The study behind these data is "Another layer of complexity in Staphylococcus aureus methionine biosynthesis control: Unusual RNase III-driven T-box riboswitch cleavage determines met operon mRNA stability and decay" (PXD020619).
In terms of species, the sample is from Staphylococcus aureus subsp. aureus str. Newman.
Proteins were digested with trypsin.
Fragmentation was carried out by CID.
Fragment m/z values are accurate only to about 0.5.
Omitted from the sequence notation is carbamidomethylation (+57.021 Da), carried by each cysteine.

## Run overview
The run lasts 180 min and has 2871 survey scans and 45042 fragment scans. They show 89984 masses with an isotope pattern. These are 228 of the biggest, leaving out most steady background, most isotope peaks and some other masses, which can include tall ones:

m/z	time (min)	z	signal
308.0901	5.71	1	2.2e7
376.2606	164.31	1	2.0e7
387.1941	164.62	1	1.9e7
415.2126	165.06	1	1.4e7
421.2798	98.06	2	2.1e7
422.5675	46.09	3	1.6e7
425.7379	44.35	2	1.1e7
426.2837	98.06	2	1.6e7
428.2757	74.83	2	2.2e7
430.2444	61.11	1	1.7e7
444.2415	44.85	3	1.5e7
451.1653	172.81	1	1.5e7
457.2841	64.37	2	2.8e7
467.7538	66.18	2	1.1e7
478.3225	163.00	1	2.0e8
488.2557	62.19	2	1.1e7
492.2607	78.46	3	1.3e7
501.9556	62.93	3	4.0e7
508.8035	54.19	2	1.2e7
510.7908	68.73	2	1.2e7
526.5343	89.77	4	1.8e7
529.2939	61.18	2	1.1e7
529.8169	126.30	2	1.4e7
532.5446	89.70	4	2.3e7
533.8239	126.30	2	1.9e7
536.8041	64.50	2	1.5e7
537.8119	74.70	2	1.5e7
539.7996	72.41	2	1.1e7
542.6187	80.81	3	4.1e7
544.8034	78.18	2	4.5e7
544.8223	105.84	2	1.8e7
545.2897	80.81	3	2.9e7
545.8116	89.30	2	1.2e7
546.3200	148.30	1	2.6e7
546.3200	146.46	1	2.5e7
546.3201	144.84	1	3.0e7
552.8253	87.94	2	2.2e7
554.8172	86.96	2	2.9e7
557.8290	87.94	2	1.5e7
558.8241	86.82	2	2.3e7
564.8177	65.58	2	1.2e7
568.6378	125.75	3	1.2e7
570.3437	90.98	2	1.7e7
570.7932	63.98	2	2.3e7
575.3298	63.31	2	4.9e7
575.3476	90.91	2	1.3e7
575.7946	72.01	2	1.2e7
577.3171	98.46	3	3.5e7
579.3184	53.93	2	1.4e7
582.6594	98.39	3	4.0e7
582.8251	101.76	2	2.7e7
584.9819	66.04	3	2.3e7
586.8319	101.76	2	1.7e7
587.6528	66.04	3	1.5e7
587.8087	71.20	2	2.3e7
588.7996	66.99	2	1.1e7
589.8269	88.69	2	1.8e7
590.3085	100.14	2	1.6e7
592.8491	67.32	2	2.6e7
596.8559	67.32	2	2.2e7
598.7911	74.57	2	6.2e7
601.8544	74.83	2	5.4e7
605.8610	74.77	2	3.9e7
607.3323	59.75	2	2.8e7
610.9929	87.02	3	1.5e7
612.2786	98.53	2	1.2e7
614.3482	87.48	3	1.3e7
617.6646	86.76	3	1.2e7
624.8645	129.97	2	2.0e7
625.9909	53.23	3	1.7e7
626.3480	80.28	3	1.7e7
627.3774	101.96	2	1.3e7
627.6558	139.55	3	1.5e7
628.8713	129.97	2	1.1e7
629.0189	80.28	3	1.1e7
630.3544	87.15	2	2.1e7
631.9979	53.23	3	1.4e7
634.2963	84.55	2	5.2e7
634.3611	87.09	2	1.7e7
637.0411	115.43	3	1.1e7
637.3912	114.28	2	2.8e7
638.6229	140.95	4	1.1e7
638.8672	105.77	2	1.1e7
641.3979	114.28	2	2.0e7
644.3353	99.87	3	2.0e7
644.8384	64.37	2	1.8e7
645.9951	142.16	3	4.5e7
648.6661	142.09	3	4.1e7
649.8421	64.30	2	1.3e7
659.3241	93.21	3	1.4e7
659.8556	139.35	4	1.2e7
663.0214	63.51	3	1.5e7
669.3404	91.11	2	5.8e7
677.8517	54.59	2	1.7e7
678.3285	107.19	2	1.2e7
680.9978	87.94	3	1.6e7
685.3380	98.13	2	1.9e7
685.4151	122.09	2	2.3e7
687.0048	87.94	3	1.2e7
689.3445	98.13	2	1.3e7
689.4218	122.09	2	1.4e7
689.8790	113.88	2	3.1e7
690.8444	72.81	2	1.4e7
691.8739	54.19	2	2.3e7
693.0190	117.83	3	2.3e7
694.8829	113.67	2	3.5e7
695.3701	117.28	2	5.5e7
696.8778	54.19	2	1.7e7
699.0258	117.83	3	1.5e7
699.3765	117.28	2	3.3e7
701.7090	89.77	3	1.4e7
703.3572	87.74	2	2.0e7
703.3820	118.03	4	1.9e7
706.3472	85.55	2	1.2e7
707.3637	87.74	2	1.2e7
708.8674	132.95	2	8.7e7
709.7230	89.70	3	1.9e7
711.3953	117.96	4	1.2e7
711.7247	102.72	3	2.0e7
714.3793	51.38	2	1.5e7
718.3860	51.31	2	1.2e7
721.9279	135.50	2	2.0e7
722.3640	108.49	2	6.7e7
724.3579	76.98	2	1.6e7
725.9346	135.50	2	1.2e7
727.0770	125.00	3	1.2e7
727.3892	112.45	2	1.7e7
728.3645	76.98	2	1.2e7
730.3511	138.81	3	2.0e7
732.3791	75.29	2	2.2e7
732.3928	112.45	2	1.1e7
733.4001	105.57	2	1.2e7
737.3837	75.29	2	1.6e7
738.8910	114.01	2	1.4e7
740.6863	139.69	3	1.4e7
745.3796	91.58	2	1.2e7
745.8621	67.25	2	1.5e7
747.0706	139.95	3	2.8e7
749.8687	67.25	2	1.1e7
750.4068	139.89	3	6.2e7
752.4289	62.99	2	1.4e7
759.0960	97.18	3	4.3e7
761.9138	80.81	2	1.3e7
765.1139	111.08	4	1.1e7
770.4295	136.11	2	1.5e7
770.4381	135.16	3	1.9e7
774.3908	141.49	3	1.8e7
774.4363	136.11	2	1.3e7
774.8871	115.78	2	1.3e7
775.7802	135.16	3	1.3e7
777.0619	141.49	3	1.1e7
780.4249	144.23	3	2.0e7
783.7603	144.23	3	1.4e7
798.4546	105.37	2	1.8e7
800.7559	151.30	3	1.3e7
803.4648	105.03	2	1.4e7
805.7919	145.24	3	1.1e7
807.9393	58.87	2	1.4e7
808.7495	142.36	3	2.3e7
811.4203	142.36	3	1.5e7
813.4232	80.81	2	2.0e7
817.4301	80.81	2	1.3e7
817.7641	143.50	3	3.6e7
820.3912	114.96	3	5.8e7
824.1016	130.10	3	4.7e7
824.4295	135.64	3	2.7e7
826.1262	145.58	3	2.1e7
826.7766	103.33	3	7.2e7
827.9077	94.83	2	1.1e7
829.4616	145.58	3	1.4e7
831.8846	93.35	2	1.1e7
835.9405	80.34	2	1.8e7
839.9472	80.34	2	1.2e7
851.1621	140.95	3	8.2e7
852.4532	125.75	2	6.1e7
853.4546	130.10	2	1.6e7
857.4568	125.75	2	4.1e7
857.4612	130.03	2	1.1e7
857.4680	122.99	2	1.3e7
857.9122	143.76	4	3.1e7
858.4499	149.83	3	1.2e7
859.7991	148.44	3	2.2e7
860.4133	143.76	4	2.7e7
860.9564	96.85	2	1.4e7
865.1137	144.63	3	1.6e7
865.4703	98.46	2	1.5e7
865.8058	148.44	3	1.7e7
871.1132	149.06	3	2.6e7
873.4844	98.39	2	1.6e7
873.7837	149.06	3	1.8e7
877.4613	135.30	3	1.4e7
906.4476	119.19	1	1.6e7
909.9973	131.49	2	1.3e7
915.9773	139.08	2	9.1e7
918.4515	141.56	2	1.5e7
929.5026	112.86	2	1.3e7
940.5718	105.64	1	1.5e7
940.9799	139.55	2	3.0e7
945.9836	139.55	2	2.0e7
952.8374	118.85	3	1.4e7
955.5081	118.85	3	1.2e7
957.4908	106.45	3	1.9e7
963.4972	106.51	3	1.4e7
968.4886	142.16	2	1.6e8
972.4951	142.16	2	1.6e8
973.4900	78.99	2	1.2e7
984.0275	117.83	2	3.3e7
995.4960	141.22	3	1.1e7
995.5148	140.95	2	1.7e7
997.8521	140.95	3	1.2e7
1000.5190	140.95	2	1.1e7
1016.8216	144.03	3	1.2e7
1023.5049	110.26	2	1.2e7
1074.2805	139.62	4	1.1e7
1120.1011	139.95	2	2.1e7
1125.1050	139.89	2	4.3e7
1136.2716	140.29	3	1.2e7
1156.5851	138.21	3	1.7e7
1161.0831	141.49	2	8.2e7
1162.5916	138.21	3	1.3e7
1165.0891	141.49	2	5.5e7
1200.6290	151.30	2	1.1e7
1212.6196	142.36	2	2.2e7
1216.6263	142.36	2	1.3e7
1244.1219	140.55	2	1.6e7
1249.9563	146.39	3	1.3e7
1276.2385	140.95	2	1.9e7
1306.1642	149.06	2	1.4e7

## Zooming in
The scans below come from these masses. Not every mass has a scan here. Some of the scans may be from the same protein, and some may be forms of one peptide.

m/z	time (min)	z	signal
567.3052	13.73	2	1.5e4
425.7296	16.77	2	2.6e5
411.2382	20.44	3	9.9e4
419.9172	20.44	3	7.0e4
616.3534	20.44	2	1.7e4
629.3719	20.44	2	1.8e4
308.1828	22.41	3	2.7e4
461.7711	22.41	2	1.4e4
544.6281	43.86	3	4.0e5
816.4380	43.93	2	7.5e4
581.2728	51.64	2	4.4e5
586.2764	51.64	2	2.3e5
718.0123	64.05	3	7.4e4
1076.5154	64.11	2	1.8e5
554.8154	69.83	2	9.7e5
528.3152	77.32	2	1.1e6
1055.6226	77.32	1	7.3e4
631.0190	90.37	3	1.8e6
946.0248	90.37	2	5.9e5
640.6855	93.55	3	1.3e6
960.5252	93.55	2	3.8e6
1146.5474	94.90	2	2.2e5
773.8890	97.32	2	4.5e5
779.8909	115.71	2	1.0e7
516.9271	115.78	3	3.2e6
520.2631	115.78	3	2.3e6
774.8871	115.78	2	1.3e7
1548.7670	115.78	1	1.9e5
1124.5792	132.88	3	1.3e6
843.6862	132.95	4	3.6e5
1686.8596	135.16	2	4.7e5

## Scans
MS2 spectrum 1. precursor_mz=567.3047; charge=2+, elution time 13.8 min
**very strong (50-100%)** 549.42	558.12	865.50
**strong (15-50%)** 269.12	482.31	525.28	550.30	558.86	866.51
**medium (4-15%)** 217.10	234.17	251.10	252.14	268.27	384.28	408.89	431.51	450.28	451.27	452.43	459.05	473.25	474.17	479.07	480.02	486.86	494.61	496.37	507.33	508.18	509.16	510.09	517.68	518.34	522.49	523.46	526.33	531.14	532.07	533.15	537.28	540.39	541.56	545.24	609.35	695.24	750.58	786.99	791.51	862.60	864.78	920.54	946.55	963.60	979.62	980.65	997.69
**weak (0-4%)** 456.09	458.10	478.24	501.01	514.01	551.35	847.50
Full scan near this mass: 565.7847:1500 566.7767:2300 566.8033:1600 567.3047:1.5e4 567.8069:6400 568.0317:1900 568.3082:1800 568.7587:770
Peak assignments:
- 269.12: y2
- 384.28: y3
- 482.31: y8 2+
- 507.33: b5-H2O
- 517.68: y9 2+
- 525.28: b5
- 526.33: b5 isotope
- 558.12: p-H2O 2+
- 609.35: y5
- 750.58: b7
- 847.50: b8-H2O
- 862.60: y7
- 865.50: b8
- 866.51: b8 isotope
- 946.55: y8-NH3
- 963.60: y8
- 979.62: b9
- 980.65: b9 isotope
Peptide call: VATSR(+10)PQDNK(+8)
Certainty: 0.99

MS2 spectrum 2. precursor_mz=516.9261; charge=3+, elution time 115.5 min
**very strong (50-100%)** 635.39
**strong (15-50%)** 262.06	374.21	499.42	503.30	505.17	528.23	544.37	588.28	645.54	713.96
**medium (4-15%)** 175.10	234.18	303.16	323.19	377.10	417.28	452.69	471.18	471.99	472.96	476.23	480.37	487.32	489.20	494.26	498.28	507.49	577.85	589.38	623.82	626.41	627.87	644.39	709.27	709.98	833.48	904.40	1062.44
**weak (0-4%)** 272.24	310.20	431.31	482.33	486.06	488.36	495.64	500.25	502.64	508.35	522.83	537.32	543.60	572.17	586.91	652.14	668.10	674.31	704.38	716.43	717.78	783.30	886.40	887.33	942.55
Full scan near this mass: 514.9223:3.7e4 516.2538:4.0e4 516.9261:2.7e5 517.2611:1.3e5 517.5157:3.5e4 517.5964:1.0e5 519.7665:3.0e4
Peak assignments:
- 175.10: y1
- 234.18: a2
- 262.06: b2
- 303.16: y2
- 323.19: y6 2+
- 374.21: y3
- 377.10: b3
- 417.28: b7 2+
- 452.69: b8 2+
- 476.23: b4
- 487.32: y4
- 488.36: y4 isotope
- 494.26: b9-H2O 2+
- 503.30: b9 2+
- 522.83: b10-H2O 2+
- 537.32: y10 2+
- 544.37: y5
- 577.85: y11-H2O 2+
- 586.91: y11 2+
- 588.28: b11 2+
- 623.82: b12 2+
- 635.39: y12-H2O 2+
- 644.39: y12 2+
- 704.38: b6
- 716.43: y7
- 717.78: y13 2+
- 833.48: b7
- 886.40: b8-H2O
- 904.40: b8
- 1062.44: b10
Peptide call: NFDVLDEATGLAQR
Certainty: 0.99

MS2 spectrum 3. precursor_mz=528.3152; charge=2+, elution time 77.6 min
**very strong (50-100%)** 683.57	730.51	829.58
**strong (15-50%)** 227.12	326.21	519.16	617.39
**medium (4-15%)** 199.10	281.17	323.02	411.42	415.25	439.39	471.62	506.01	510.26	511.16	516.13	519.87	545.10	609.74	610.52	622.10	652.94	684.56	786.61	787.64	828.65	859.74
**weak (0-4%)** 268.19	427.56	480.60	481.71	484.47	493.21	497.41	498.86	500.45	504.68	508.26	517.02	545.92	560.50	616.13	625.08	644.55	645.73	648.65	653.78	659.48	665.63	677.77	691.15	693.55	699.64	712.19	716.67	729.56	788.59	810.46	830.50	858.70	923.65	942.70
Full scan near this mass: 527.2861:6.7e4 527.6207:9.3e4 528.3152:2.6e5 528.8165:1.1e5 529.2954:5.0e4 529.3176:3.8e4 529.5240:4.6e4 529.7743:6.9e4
Peak assignments:
- 227.12: b2
- 326.21: b3
- 411.42: a4
- 415.25: y3-H2O or y7 2+
- 439.39: b4
- 519.16: p-H2O 2+
- 617.39: y5
- 730.51: y6
- 786.61: b7
- 829.58: y7
- 830.50: y7 isotope
- 942.70: y8
Peptide call: LLVISPYDK(+8)
Certainty: 0.99

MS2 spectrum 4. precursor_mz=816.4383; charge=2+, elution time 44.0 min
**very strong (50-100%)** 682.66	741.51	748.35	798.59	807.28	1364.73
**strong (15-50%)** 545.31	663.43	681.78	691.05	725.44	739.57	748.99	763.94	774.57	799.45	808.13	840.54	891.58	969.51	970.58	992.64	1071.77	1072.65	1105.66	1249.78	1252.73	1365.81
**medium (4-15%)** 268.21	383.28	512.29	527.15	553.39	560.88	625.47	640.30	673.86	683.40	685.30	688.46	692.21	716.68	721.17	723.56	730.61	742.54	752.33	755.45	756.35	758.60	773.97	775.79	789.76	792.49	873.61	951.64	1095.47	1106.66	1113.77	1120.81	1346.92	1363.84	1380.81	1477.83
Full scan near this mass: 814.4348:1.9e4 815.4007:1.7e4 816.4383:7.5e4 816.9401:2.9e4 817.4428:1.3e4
Peak assignments:
- 268.21: y2
- 383.28: y3
- 512.29: y4
- 553.39: y9 2+
- 560.88: b9 2+
- 625.47: b10 2+
- 640.30: y5
- 663.43: b5
- 673.86: b11-H2O 2+
- 691.05: y11 2+
- 739.57: b12 2+ or y12-H2O 2+
- 741.51: y6
- 742.54: y6 isotope
- 748.35: y12 2+
- 774.57: b6-H2O
- 792.49: b6
- 807.28: p-H2O 2+
- 840.54: y7
- 873.61: b7-H2O
- 891.58: b7
- 969.51: y8
- 970.58: y8 isotope
- 992.64: b8
- 1105.66: y9
- 1106.66: y9 isotope
- 1249.78: b10
- 1252.73: y10
- 1364.73: b11
- 1365.81: b11 isotope
- 1380.81: y11
- 1477.83: b12
Peptide call: K(+8)DQFK(+8)EVTQEDLK(+8)
Certainty: 0.99

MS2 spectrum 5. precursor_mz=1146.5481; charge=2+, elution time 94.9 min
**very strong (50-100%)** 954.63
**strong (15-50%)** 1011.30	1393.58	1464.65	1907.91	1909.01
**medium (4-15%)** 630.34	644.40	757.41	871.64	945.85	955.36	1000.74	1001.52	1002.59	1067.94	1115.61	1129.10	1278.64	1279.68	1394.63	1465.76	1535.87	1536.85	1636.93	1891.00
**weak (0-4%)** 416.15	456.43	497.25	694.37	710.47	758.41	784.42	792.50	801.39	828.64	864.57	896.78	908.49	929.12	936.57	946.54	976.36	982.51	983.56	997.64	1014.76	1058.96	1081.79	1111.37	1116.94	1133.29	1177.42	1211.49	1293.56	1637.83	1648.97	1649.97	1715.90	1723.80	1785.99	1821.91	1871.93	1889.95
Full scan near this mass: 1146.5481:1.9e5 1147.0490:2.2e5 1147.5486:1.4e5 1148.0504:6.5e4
Peak assignments:
- 416.15: y3
- 644.40: y5
- 757.41: y6 or b8
- 828.64: b9
- 945.85: y17-H2O 2+ or y17-NH3 2+
- 954.63: y17 2+
- 982.51: y8-H2O
- 1000.74: y8
- 1011.30: y18 2+
- 1014.76: b11
- 1067.94: y19 2+
- 1115.61: y9
- 1278.64: y10
- 1279.68: y10 isotope
- 1393.58: y11
- 1394.63: y11 isotope
- 1464.65: y12
- 1465.76: y12 isotope
- 1535.87: y13 or b15
- 1636.93: y14
- 1637.83: y14 isotope
- 1648.97: b16
- 1723.80: y15
- 1889.95: y17-H2O
- 1891.00: y17-NH3
- 1907.91: y17
- 1909.01: y17 isotope
Peptide call: SALLPSSTAADYDENLNNNFK(+8)
Certainty: 0.99

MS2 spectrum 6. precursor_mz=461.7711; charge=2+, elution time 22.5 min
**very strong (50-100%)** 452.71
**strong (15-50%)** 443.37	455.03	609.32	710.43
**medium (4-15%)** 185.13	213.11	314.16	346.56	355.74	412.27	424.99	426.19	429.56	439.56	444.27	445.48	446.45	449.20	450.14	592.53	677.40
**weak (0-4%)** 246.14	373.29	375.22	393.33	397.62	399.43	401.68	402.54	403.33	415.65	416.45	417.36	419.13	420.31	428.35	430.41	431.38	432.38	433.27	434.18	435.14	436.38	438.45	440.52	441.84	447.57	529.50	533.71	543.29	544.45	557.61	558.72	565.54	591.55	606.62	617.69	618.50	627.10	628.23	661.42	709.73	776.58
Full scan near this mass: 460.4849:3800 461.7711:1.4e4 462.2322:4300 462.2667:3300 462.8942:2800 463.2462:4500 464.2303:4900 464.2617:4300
Peak assignments:
- 185.13: a2
- 213.11: b2
- 246.14: y2
- 314.16: b3
- 355.74: y6 2+
- 375.22: y3
- 393.33: b4-H2O
- 452.71: p-H2O 2+
- 609.32: y5
- 677.40: b6
- 710.43: y6
Peptide call: VLTPHEVK
Certainty: 0.99

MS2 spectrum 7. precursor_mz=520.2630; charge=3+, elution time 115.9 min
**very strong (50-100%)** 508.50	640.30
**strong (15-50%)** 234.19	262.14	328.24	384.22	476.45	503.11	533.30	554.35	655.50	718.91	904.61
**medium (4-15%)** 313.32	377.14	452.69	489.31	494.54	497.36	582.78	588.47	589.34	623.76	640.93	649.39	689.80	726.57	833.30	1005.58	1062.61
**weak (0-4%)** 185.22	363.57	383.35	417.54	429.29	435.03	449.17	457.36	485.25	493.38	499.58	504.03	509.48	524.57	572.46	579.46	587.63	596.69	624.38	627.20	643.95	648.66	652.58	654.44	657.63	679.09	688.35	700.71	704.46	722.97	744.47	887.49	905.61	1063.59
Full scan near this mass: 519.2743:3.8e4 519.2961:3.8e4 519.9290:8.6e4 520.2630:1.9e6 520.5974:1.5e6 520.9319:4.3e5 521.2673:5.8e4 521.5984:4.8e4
Against scan 2, the neutral mass is about 10.01 Da heavier. Shared peaks include that scan's b7, b7 2+, b8, b8 2+, b9 2+, b10, b11 2+ and b12 2+. Shifted by that mass: scan 2's y1 to 185.22, y2 to 313.32, y3 to 384.22, y4 to 497.36, y5 to 554.35.
Peak assignments:
- 185.22: y1
- 234.19: a2
- 262.14: b2
- 313.32: y2
- 328.24: y6 2+
- 377.14: b3
- 384.22: y3
- 417.54: b7 2+
- 452.69: b8 2+
- 476.45: b4
- 497.36: y4
- 503.11: b9 2+
- 554.35: y5
- 572.46: b5-NH3
- 588.47: b11 2+
- 623.76: b12 2+
- 649.39: y12 2+
- 655.50: y6
- 704.46: b6
- 722.97: y13 2+
- 726.57: y7
- 833.30: b7
- 904.61: b8
- 905.61: b8 isotope
- 1005.58: b9
- 1062.61: b10
- 1063.59: b10 isotope
Peptide call: NFDVLDEATGLAQR(+10)
Certainty: 0.99

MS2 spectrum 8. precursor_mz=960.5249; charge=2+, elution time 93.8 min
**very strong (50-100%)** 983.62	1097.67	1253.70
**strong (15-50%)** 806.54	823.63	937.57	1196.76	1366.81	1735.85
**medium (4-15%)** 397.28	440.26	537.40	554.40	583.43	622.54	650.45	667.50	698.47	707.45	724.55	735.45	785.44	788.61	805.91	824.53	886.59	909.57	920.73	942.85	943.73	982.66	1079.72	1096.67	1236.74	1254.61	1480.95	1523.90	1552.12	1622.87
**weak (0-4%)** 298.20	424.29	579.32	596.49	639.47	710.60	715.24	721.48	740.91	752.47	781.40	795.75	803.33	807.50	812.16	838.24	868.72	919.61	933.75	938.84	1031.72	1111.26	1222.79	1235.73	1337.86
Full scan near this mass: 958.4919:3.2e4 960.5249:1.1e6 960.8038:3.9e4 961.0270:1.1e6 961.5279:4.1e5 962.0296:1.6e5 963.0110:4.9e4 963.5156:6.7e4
Peak assignments:
- 397.28: y3
- 440.26: b5
- 537.40: b6-NH3
- 554.40: b6
- 583.43: y5
- 639.47: a7
- 650.45: b7-NH3
- 667.50: b7
- 698.47: y6
- 707.45: b8-NH3
- 724.55: b8
- 740.91: y14 2+
- 785.44: y7
- 806.54: b9-NH3
- 807.50: b9-NH3 isotope
- 812.16: y16 2+
- 823.63: b9
- 824.53: b9 isotope
- 886.59: y8
- 909.57: a10
- 919.61: b10-H2O
- 920.73: b10-NH3
- 937.57: b10
- 983.62: y9
- 1079.72: y10-H2O
- 1097.67: y10
- 1196.76: y11
- 1222.79: b13
- 1235.73: y12-H2O
- 1236.74: y12-NH3
- 1253.70: y12
- 1254.61: y12 isotope
- 1337.86: b14
- 1366.81: y13
- 1480.95: y14
- 1523.90: b16
- 1622.87: y16 or b17
- 1735.85: y17 or b18
Peptide call: AIIAANLGVNPTSDGEVIR(+10)
Certainty: 0.99

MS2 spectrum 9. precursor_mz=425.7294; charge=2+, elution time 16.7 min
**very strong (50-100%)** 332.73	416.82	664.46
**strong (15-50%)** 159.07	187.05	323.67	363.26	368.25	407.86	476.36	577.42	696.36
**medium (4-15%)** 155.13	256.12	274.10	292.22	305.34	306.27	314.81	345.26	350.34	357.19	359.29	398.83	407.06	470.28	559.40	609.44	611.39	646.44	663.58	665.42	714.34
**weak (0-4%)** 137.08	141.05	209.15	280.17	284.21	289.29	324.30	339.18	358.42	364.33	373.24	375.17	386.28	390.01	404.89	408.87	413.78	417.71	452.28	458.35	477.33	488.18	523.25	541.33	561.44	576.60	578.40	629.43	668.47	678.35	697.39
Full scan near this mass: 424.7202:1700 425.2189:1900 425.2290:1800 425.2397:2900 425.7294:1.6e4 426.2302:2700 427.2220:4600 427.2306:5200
Peak assignments:
- 155.13: y1
- 159.07: a2
- 187.05: b2
- 256.12: b3-H2O
- 274.10: b3
- 292.22: y2
- 323.67: y6-H2O 2+
- 332.73: y6 2+
- 345.26: y3-H2O
- 357.19: b4-H2O
- 363.26: y3
- 364.33: y3 isotope
- 368.25: y7 2+
- 375.17: b4
- 416.82: p-H2O 2+
- 470.28: b5-H2O
- 476.36: y4
- 477.33: y4 isotope
- 488.18: b5
- 541.33: b6-H2O
- 577.42: y5
- 578.40: y5 isotope
- 646.44: y6-H2O
- 664.46: y6
- 665.42: y6 isotope
- 678.35: b7-H2O
- 696.36: b7
- 697.39: b7 isotope
Peptide call: DASTLAHK(+8)
Certainty: 0.99

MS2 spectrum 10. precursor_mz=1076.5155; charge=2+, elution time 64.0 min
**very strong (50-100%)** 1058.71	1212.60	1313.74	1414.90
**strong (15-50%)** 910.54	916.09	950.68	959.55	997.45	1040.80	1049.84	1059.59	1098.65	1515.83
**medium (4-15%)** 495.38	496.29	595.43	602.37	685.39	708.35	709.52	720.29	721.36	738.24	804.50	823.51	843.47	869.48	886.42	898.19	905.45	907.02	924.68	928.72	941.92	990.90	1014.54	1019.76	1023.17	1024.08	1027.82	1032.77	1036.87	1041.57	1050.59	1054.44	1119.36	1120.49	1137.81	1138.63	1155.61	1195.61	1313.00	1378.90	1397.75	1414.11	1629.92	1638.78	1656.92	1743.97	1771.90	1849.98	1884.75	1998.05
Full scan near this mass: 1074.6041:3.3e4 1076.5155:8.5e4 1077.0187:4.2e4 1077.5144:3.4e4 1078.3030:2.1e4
Peak assignments:
- 495.38: a5
- 496.29: y4
- 595.43: y5
- 709.52: y6
- 720.29: b7-H2O
- 738.24: b7
- 823.51: y7
- 907.02: y17-H2O 2+
- 910.54: y8
- 916.09: y17 2+
- 950.68: y18-H2O 2+
- 959.55: y18 2+
- 997.45: y9
- 1024.08: y19-H2O 2+
- 1054.44: b10
- 1098.65: y10
- 1155.61: b11
- 1195.61: y11-NH3
- 1212.60: y11
- 1313.74: y12
- 1397.75: y13-NH3
- 1414.90: y13
- 1515.83: y14
- 1629.92: y15
- 1638.78: b16-H2O
- 1656.92: b16
- 1743.97: y16
- 1771.90: b17
- 1884.75: b18
- 1998.05: b19
Peptide call: SFSSNNTTTNTSSNNVDILK(+8)
Certainty: 0.99

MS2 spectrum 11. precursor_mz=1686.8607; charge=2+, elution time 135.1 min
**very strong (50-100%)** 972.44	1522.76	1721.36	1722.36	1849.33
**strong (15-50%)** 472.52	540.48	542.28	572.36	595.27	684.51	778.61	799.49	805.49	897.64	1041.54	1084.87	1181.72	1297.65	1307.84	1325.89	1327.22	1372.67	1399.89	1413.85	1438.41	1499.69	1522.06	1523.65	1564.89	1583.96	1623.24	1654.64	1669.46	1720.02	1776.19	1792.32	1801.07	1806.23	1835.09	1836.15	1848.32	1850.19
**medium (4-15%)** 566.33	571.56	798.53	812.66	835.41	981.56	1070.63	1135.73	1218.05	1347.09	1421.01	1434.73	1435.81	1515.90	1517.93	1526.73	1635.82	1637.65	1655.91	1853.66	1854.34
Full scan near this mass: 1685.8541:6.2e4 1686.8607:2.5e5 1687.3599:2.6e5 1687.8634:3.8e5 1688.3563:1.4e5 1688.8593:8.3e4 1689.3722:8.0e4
Peak assignments:
- 472.52: y4
- 571.56: y5
- 799.49: y7
- 1070.63: y10
- 1181.72: b12-NH3
- 1522.76: y14
- 1523.65: y14 isotope
- 1564.89: b15-NH3
- 1635.82: b16-NH3
- 1721.36: y16
- 1792.32: y17
- 1849.33: y18
- 1850.19: y18 isotope
Peptide call: ANSNLLNGVTVDYYGAPTPVQQLASIN(deam)VPEAR
Certainty: 0.15
Other candidates: ANSNLLN(deam)GVTVDYYGAPTPVQQLASINVPEAR (confidence 0.10)
The doubt is over which residue is modified.

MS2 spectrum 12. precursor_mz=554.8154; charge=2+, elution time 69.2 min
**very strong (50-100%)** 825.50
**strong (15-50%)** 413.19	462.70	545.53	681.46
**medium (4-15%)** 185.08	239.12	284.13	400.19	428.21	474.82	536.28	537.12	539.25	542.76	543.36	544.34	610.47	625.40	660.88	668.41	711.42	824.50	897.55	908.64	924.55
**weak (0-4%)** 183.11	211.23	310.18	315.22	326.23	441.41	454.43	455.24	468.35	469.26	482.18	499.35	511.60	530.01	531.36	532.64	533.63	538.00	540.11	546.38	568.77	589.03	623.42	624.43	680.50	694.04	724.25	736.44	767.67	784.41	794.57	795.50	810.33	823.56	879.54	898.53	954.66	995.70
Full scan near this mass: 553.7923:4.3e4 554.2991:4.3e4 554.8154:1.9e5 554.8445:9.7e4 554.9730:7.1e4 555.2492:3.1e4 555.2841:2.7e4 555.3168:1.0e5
Peak assignments:
- 284.13: b3
- 413.19: y7 2+
- 462.70: y8 2+
- 544.34: y4
- 545.53: p-H2O 2+
- 711.42: y6-NH3
- 825.50: y7
- 924.55: y8 or b9
- 995.70: y9
Peptide call: IAVPALTEER(+10)
Certainty: 0.99

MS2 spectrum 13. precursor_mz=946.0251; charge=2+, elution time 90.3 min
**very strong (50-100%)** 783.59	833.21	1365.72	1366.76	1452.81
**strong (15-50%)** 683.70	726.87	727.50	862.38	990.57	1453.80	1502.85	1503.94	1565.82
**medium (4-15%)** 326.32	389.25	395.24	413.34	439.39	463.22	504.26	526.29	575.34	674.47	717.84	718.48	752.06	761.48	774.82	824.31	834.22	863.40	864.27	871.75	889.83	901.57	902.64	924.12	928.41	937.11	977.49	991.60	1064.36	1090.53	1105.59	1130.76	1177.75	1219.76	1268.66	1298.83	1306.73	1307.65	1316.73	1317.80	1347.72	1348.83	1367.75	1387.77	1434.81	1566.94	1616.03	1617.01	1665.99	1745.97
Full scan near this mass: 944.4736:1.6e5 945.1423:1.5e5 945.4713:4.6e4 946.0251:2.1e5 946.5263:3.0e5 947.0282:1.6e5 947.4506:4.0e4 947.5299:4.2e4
Relative to scan 3, the neutral mass is about 835.42 Da heavier. Recurring here: that scan's b3 and b4. Shifted by that mass: scan 3's y5 to 1452.81 (y13 here), y6 to 1565.82 (y14 here).
Peak assignments:
- 326.32: b3
- 389.25: y3
- 439.39: b4
- 504.26: y4
- 526.29: b5
- 575.34: y5
- 674.47: y6
- 683.70: y12 2+
- 726.87: y13 2+
- 752.06: b14 2+
- 761.48: y7
- 783.59: y14 2+
- 833.21: y15 2+
- 862.38: y8
- 863.40: y8 isotope
- 901.57: b8
- 902.64: b8 isotope
- 937.11: p-H2O 2+
- 990.57: y9
- 991.60: y9 isotope
- 1105.59: y10
- 1130.76: b10
- 1268.66: y11
- 1298.83: b12-H2O
- 1316.73: b12
- 1317.80: b12 isotope
- 1347.72: y12-H2O
- 1348.83: y12-H2O isotope
- 1365.72: y12
- 1366.76: y12 isotope
- 1387.77: b13
- 1434.81: y13-H2O
- 1452.81: y13
- 1453.80: y13 isotope
- 1502.85: b14
- 1503.94: b14 isotope
- 1565.82: y14
- 1566.94: y14 isotope
- 1616.03: b15
- 1617.01: b15 isotope
Peptide call: LLVISPYDKTSVADIEK
Certainty: 0.99

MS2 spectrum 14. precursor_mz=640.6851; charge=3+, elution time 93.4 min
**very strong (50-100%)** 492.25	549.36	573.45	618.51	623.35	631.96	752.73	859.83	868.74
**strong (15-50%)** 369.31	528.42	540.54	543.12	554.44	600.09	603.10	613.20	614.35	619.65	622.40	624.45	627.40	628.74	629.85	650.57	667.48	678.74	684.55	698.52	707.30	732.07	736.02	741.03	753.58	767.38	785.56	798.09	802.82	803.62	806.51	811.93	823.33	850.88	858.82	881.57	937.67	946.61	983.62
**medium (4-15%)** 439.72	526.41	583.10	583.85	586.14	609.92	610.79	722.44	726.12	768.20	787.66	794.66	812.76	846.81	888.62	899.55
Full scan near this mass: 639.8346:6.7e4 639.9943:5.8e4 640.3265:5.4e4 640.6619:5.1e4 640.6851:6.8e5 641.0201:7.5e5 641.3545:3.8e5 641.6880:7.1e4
The same neutral mass as scan 8, at another charge and at about the same time. Shared peaks include scan 8's b6, b7, b10, y6, y7, y9 and y14 2+.
Peak assignments:
- 369.31: b4
- 492.25: y9 2+
- 526.41: y4
- 549.36: y10 2+
- 554.44: b6
- 603.10: b13-H2O 2+
- 627.40: y12 2+
- 667.48: b7
- 698.52: y6
- 741.03: y14 2+
- 785.56: y7
- 811.93: y16 2+ or b17 2+
- 868.74: y17 2+ or b18 2+
- 937.67: b10
- 983.62: y9
Peptide call: AIIAANLGVNPTSDGEVIR(+10)
Certainty: 0.99

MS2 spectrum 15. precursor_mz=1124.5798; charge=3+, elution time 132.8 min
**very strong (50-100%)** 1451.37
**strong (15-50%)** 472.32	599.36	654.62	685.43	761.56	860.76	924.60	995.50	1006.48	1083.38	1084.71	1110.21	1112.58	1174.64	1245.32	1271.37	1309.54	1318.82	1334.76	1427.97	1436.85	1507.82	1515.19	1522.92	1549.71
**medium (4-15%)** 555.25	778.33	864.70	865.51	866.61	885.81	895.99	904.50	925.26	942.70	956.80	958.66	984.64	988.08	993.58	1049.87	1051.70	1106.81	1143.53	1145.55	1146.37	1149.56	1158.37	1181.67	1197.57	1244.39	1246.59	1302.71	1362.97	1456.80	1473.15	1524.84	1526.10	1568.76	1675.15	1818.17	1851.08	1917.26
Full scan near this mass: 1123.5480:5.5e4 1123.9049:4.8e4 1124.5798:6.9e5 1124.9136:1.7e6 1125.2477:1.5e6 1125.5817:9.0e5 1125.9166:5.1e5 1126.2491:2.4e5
Peak assignments:
- 472.32: y4
- 599.36: y11 2+
- 685.43: y6
- 761.56: y14 2+
- 860.76: y16 2+
- 865.51: b9-H2O
- 895.99: y17 2+
- 924.60: y18 2+
- 984.64: b10
- 1006.48: y19 2+
- 1051.70: y10-H2O
- 1145.55: y21 2+
- 1181.67: b12-NH3
- 1197.57: y11
- 1244.39: b24 2+
- 1245.32: y23 2+
- 1427.97: y27-H2O 2+
- 1436.85: y27 2+
- 1507.82: b14-NH3
- 1524.84: b14
- 1851.08: b18
Peptide call: ANSNLLNGVTVDYYGAPTPVQQLASINVPEAR
Certainty: 0.90

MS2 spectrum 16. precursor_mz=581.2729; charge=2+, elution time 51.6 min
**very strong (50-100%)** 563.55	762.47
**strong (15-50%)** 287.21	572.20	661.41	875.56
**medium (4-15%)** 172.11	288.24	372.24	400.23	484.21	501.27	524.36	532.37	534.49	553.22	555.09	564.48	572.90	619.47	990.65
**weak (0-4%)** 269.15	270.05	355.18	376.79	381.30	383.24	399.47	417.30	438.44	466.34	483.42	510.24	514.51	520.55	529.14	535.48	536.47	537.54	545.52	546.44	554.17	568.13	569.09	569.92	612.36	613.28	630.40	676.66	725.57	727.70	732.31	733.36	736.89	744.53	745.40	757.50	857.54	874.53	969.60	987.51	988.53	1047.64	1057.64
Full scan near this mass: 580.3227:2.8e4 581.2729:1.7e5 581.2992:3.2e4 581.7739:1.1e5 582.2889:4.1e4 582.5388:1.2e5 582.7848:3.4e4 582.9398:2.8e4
Peak assignments:
- 172.11: b2
- 269.15: b3-H2O
- 287.21: b3
- 372.24: a4
- 383.24: b4-NH3
- 400.23: b4
- 417.30: y3
- 438.44: y7 2+
- 484.21: b5-NH3
- 501.27: b5
- 524.36: y9 2+
- 532.37: y4
- 572.20: p-H2O 2+
- 612.36: b6-H2O
- 630.40: b6
- 661.41: y5
- 744.53: y6-H2O
- 762.47: y6
- 874.53: b8
- 875.56: y7
- 987.51: b9
- 988.53: b9 isotope
- 990.65: y8
- 1047.64: y9
Peptide call: NGDITEDELR
Certainty: 0.99

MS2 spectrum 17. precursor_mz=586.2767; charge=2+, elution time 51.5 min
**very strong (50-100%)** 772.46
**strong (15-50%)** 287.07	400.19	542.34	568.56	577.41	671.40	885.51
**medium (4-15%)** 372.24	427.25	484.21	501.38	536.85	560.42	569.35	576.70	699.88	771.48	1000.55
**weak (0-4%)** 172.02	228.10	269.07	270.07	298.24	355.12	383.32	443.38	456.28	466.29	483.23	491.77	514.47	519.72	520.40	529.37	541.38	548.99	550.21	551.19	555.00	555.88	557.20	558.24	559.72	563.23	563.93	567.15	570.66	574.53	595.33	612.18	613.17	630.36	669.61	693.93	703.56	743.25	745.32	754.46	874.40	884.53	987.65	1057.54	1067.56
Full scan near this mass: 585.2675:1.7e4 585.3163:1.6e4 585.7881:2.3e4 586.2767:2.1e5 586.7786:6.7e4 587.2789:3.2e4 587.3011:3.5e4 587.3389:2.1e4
Relative to scan 16, this peptide measures about 10.01 Da heavier. The peaks in common include that scan's b3, b4, b5, b6 and b8. Shifted by that mass: scan 16's y3 to 427.25, y4 to 542.34, y5 to 671.40, y6 to 772.46, y7 to 885.51.
Peak assignments:
- 269.07: b3-H2O
- 287.07: b3
- 298.24: y2
- 372.24: a4
- 400.19: b4
- 427.25: y3
- 443.38: y7 2+
- 483.23: b5-H2O
- 484.21: b5-NH3
- 501.38: b5
- 529.37: y9 2+
- 542.34: y4
- 577.41: p-H2O 2+
- 630.36: b6
- 671.40: y5
- 745.32: b7
- 754.46: y6-H2O
- 772.46: y6
- 874.40: b8
- 885.51: y7
- 1000.55: y8
- 1057.54: y9
Peptide call: NGDITEDELR(+10)
Certainty: 0.99

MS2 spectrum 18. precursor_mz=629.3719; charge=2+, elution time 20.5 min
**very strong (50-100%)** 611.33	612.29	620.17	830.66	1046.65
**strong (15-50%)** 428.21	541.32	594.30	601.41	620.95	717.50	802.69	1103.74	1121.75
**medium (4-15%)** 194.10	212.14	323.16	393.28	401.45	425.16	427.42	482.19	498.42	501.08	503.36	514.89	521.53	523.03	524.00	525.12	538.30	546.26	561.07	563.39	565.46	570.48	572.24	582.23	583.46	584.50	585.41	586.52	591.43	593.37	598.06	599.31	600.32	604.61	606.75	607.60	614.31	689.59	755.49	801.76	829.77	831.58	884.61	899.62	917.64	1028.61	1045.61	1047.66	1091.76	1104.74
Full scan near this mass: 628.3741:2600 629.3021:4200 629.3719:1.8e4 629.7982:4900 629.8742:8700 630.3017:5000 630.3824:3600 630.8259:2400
Peak assignments:
- 194.10: y2-H2O
- 212.14: y2
- 323.16: y3-H2O
- 428.21: y4
- 503.36: b4
- 541.32: y5
- 604.61: b5
- 620.17: p-H2O 2+
- 689.59: a6
- 717.50: b6
- 755.49: y7
- 830.66: b7
- 831.58: b7 isotope
- 884.61: y8
- 899.62: b8-H2O
- 917.64: b8
- 1028.61: b9-H2O
- 1046.65: b9
- 1047.66: b9 isotope
- 1091.76: y10
- 1103.74: b10
- 1104.74: b10 isotope
Peptide call: R(+10)K(+8)AETLISEGK(+8)
Certainty: 0.99

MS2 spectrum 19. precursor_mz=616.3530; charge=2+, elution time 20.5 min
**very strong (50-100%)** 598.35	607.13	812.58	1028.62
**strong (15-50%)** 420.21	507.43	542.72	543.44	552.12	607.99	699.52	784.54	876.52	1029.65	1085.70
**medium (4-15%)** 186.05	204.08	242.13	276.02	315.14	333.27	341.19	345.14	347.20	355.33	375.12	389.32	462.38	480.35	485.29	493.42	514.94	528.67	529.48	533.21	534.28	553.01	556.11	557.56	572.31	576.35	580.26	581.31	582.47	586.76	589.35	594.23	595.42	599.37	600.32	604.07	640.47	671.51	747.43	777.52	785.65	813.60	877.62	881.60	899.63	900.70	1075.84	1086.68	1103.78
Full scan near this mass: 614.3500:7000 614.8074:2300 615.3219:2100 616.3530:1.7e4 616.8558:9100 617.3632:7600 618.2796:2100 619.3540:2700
Peak assignments:
- 204.08: y2
- 333.27: y3
- 420.21: y4
- 485.29: b4
- 533.21: y5
- 534.28: y5 isotope
- 543.44: b10 2+
- 607.13: p-H2O 2+
- 671.51: a6
- 699.52: b6
- 747.43: y7
- 784.54: a7
- 812.58: b7
- 813.60: b7 isotope
- 876.52: y8
- 877.62: y8 isotope
- 881.60: b8-H2O
- 899.63: b8
- 900.70: b8 isotope
- 1028.62: b9
- 1029.65: b9 isotope
- 1085.70: b10
- 1086.68: b10 isotope
Peptide call: RKAETLISEGK
Certainty: 0.99

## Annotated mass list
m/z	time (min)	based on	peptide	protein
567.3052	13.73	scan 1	VATSR(+10)PQDNK(+8)	gpsB
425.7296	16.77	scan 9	DASTLAHK(+8)	ahpC
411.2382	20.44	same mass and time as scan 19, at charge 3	RKAETLISEGK	rluB
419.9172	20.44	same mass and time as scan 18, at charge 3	R(+10)K(+8)AETLISEGK(+8)	rluB
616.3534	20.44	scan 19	RKAETLISEGK	rluB
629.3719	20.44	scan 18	R(+10)K(+8)AETLISEGK(+8)	rluB
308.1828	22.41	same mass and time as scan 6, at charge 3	VLTPHEVK	rluB
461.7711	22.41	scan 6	VLTPHEVK	rluB
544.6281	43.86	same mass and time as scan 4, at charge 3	K(+8)DQFK(+8)EVTQEDLK(+8)	ahpC
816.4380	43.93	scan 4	K(+8)DQFK(+8)EVTQEDLK(+8)	ahpC
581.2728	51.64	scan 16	NGDITEDELR	frr
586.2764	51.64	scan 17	NGDITEDELR(+10)	frr
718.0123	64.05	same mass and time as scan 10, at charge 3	SFSSNNTTTNTSSNNVDILK(+8)	gpsB
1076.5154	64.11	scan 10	SFSSNNTTTNTSSNNVDILK(+8)	gpsB
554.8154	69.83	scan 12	IAVPALTEER(+10)	frr
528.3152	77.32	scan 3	LLVISPYDK(+8)	frr
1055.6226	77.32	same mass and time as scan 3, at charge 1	LLVISPYDK(+8)	frr
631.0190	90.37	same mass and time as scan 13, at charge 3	LLVISPYDKTSVADIEK	frr
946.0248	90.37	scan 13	LLVISPYDKTSVADIEK	frr
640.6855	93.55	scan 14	AIIAANLGVNPTSDGEVIR(+10)	frr
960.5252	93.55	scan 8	AIIAANLGVNPTSDGEVIR(+10)	frr
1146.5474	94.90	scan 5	SALLPSSTAADYDENLNNNFK(+8)	camS
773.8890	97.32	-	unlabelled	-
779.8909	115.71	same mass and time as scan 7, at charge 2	NFDVLDEATGLAQR(+10)	ahpC
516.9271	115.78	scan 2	NFDVLDEATGLAQR	ahpC
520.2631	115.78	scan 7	NFDVLDEATGLAQR(+10)	ahpC
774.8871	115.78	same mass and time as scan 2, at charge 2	NFDVLDEATGLAQR	ahpC
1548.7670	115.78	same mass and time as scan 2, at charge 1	NFDVLDEATGLAQR	ahpC
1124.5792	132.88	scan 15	ANSNLLNGVTVDYYGAPTPVQQLASINVPEAR	frr
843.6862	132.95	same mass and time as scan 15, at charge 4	ANSNLLNGVTVDYYGAPTPVQQLASINVPEAR	frr
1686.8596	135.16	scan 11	ANSNLLNGVTVDYYGAPTPVQQLASIN(deam)VPEAR (only a guess)	frr, if the peptide is right

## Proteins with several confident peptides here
- Scans 1 and 10: 2 peptides of Cell cycle protein GpsB (gpsB, A6QGZ6). These scans cover residues 73-102 of its 114 residues.
- Scans 2, 4, 7 and 9: 3 peptides of Alkyl hydroperoxide reductase C (ahpC, P0A0B5). These scans cover residues 20-32, 109-122 and 146-153 of its 189 residues.
- Scans 3, 8, 12, 13, 14, 15, 16 and 17: 6 peptides of Ribosome-recycling factor (frr, A6QGF9). These scans cover residues 31-108 and 144-153 of its 184 residues. Scan 11 may belong here too.
- Scans 6, 18 and 19: 2 peptides of Pseudouridine synthase (rluB, A0A0H3K887). These scans cover residues 21-31 and 228-235 of its 245 residues.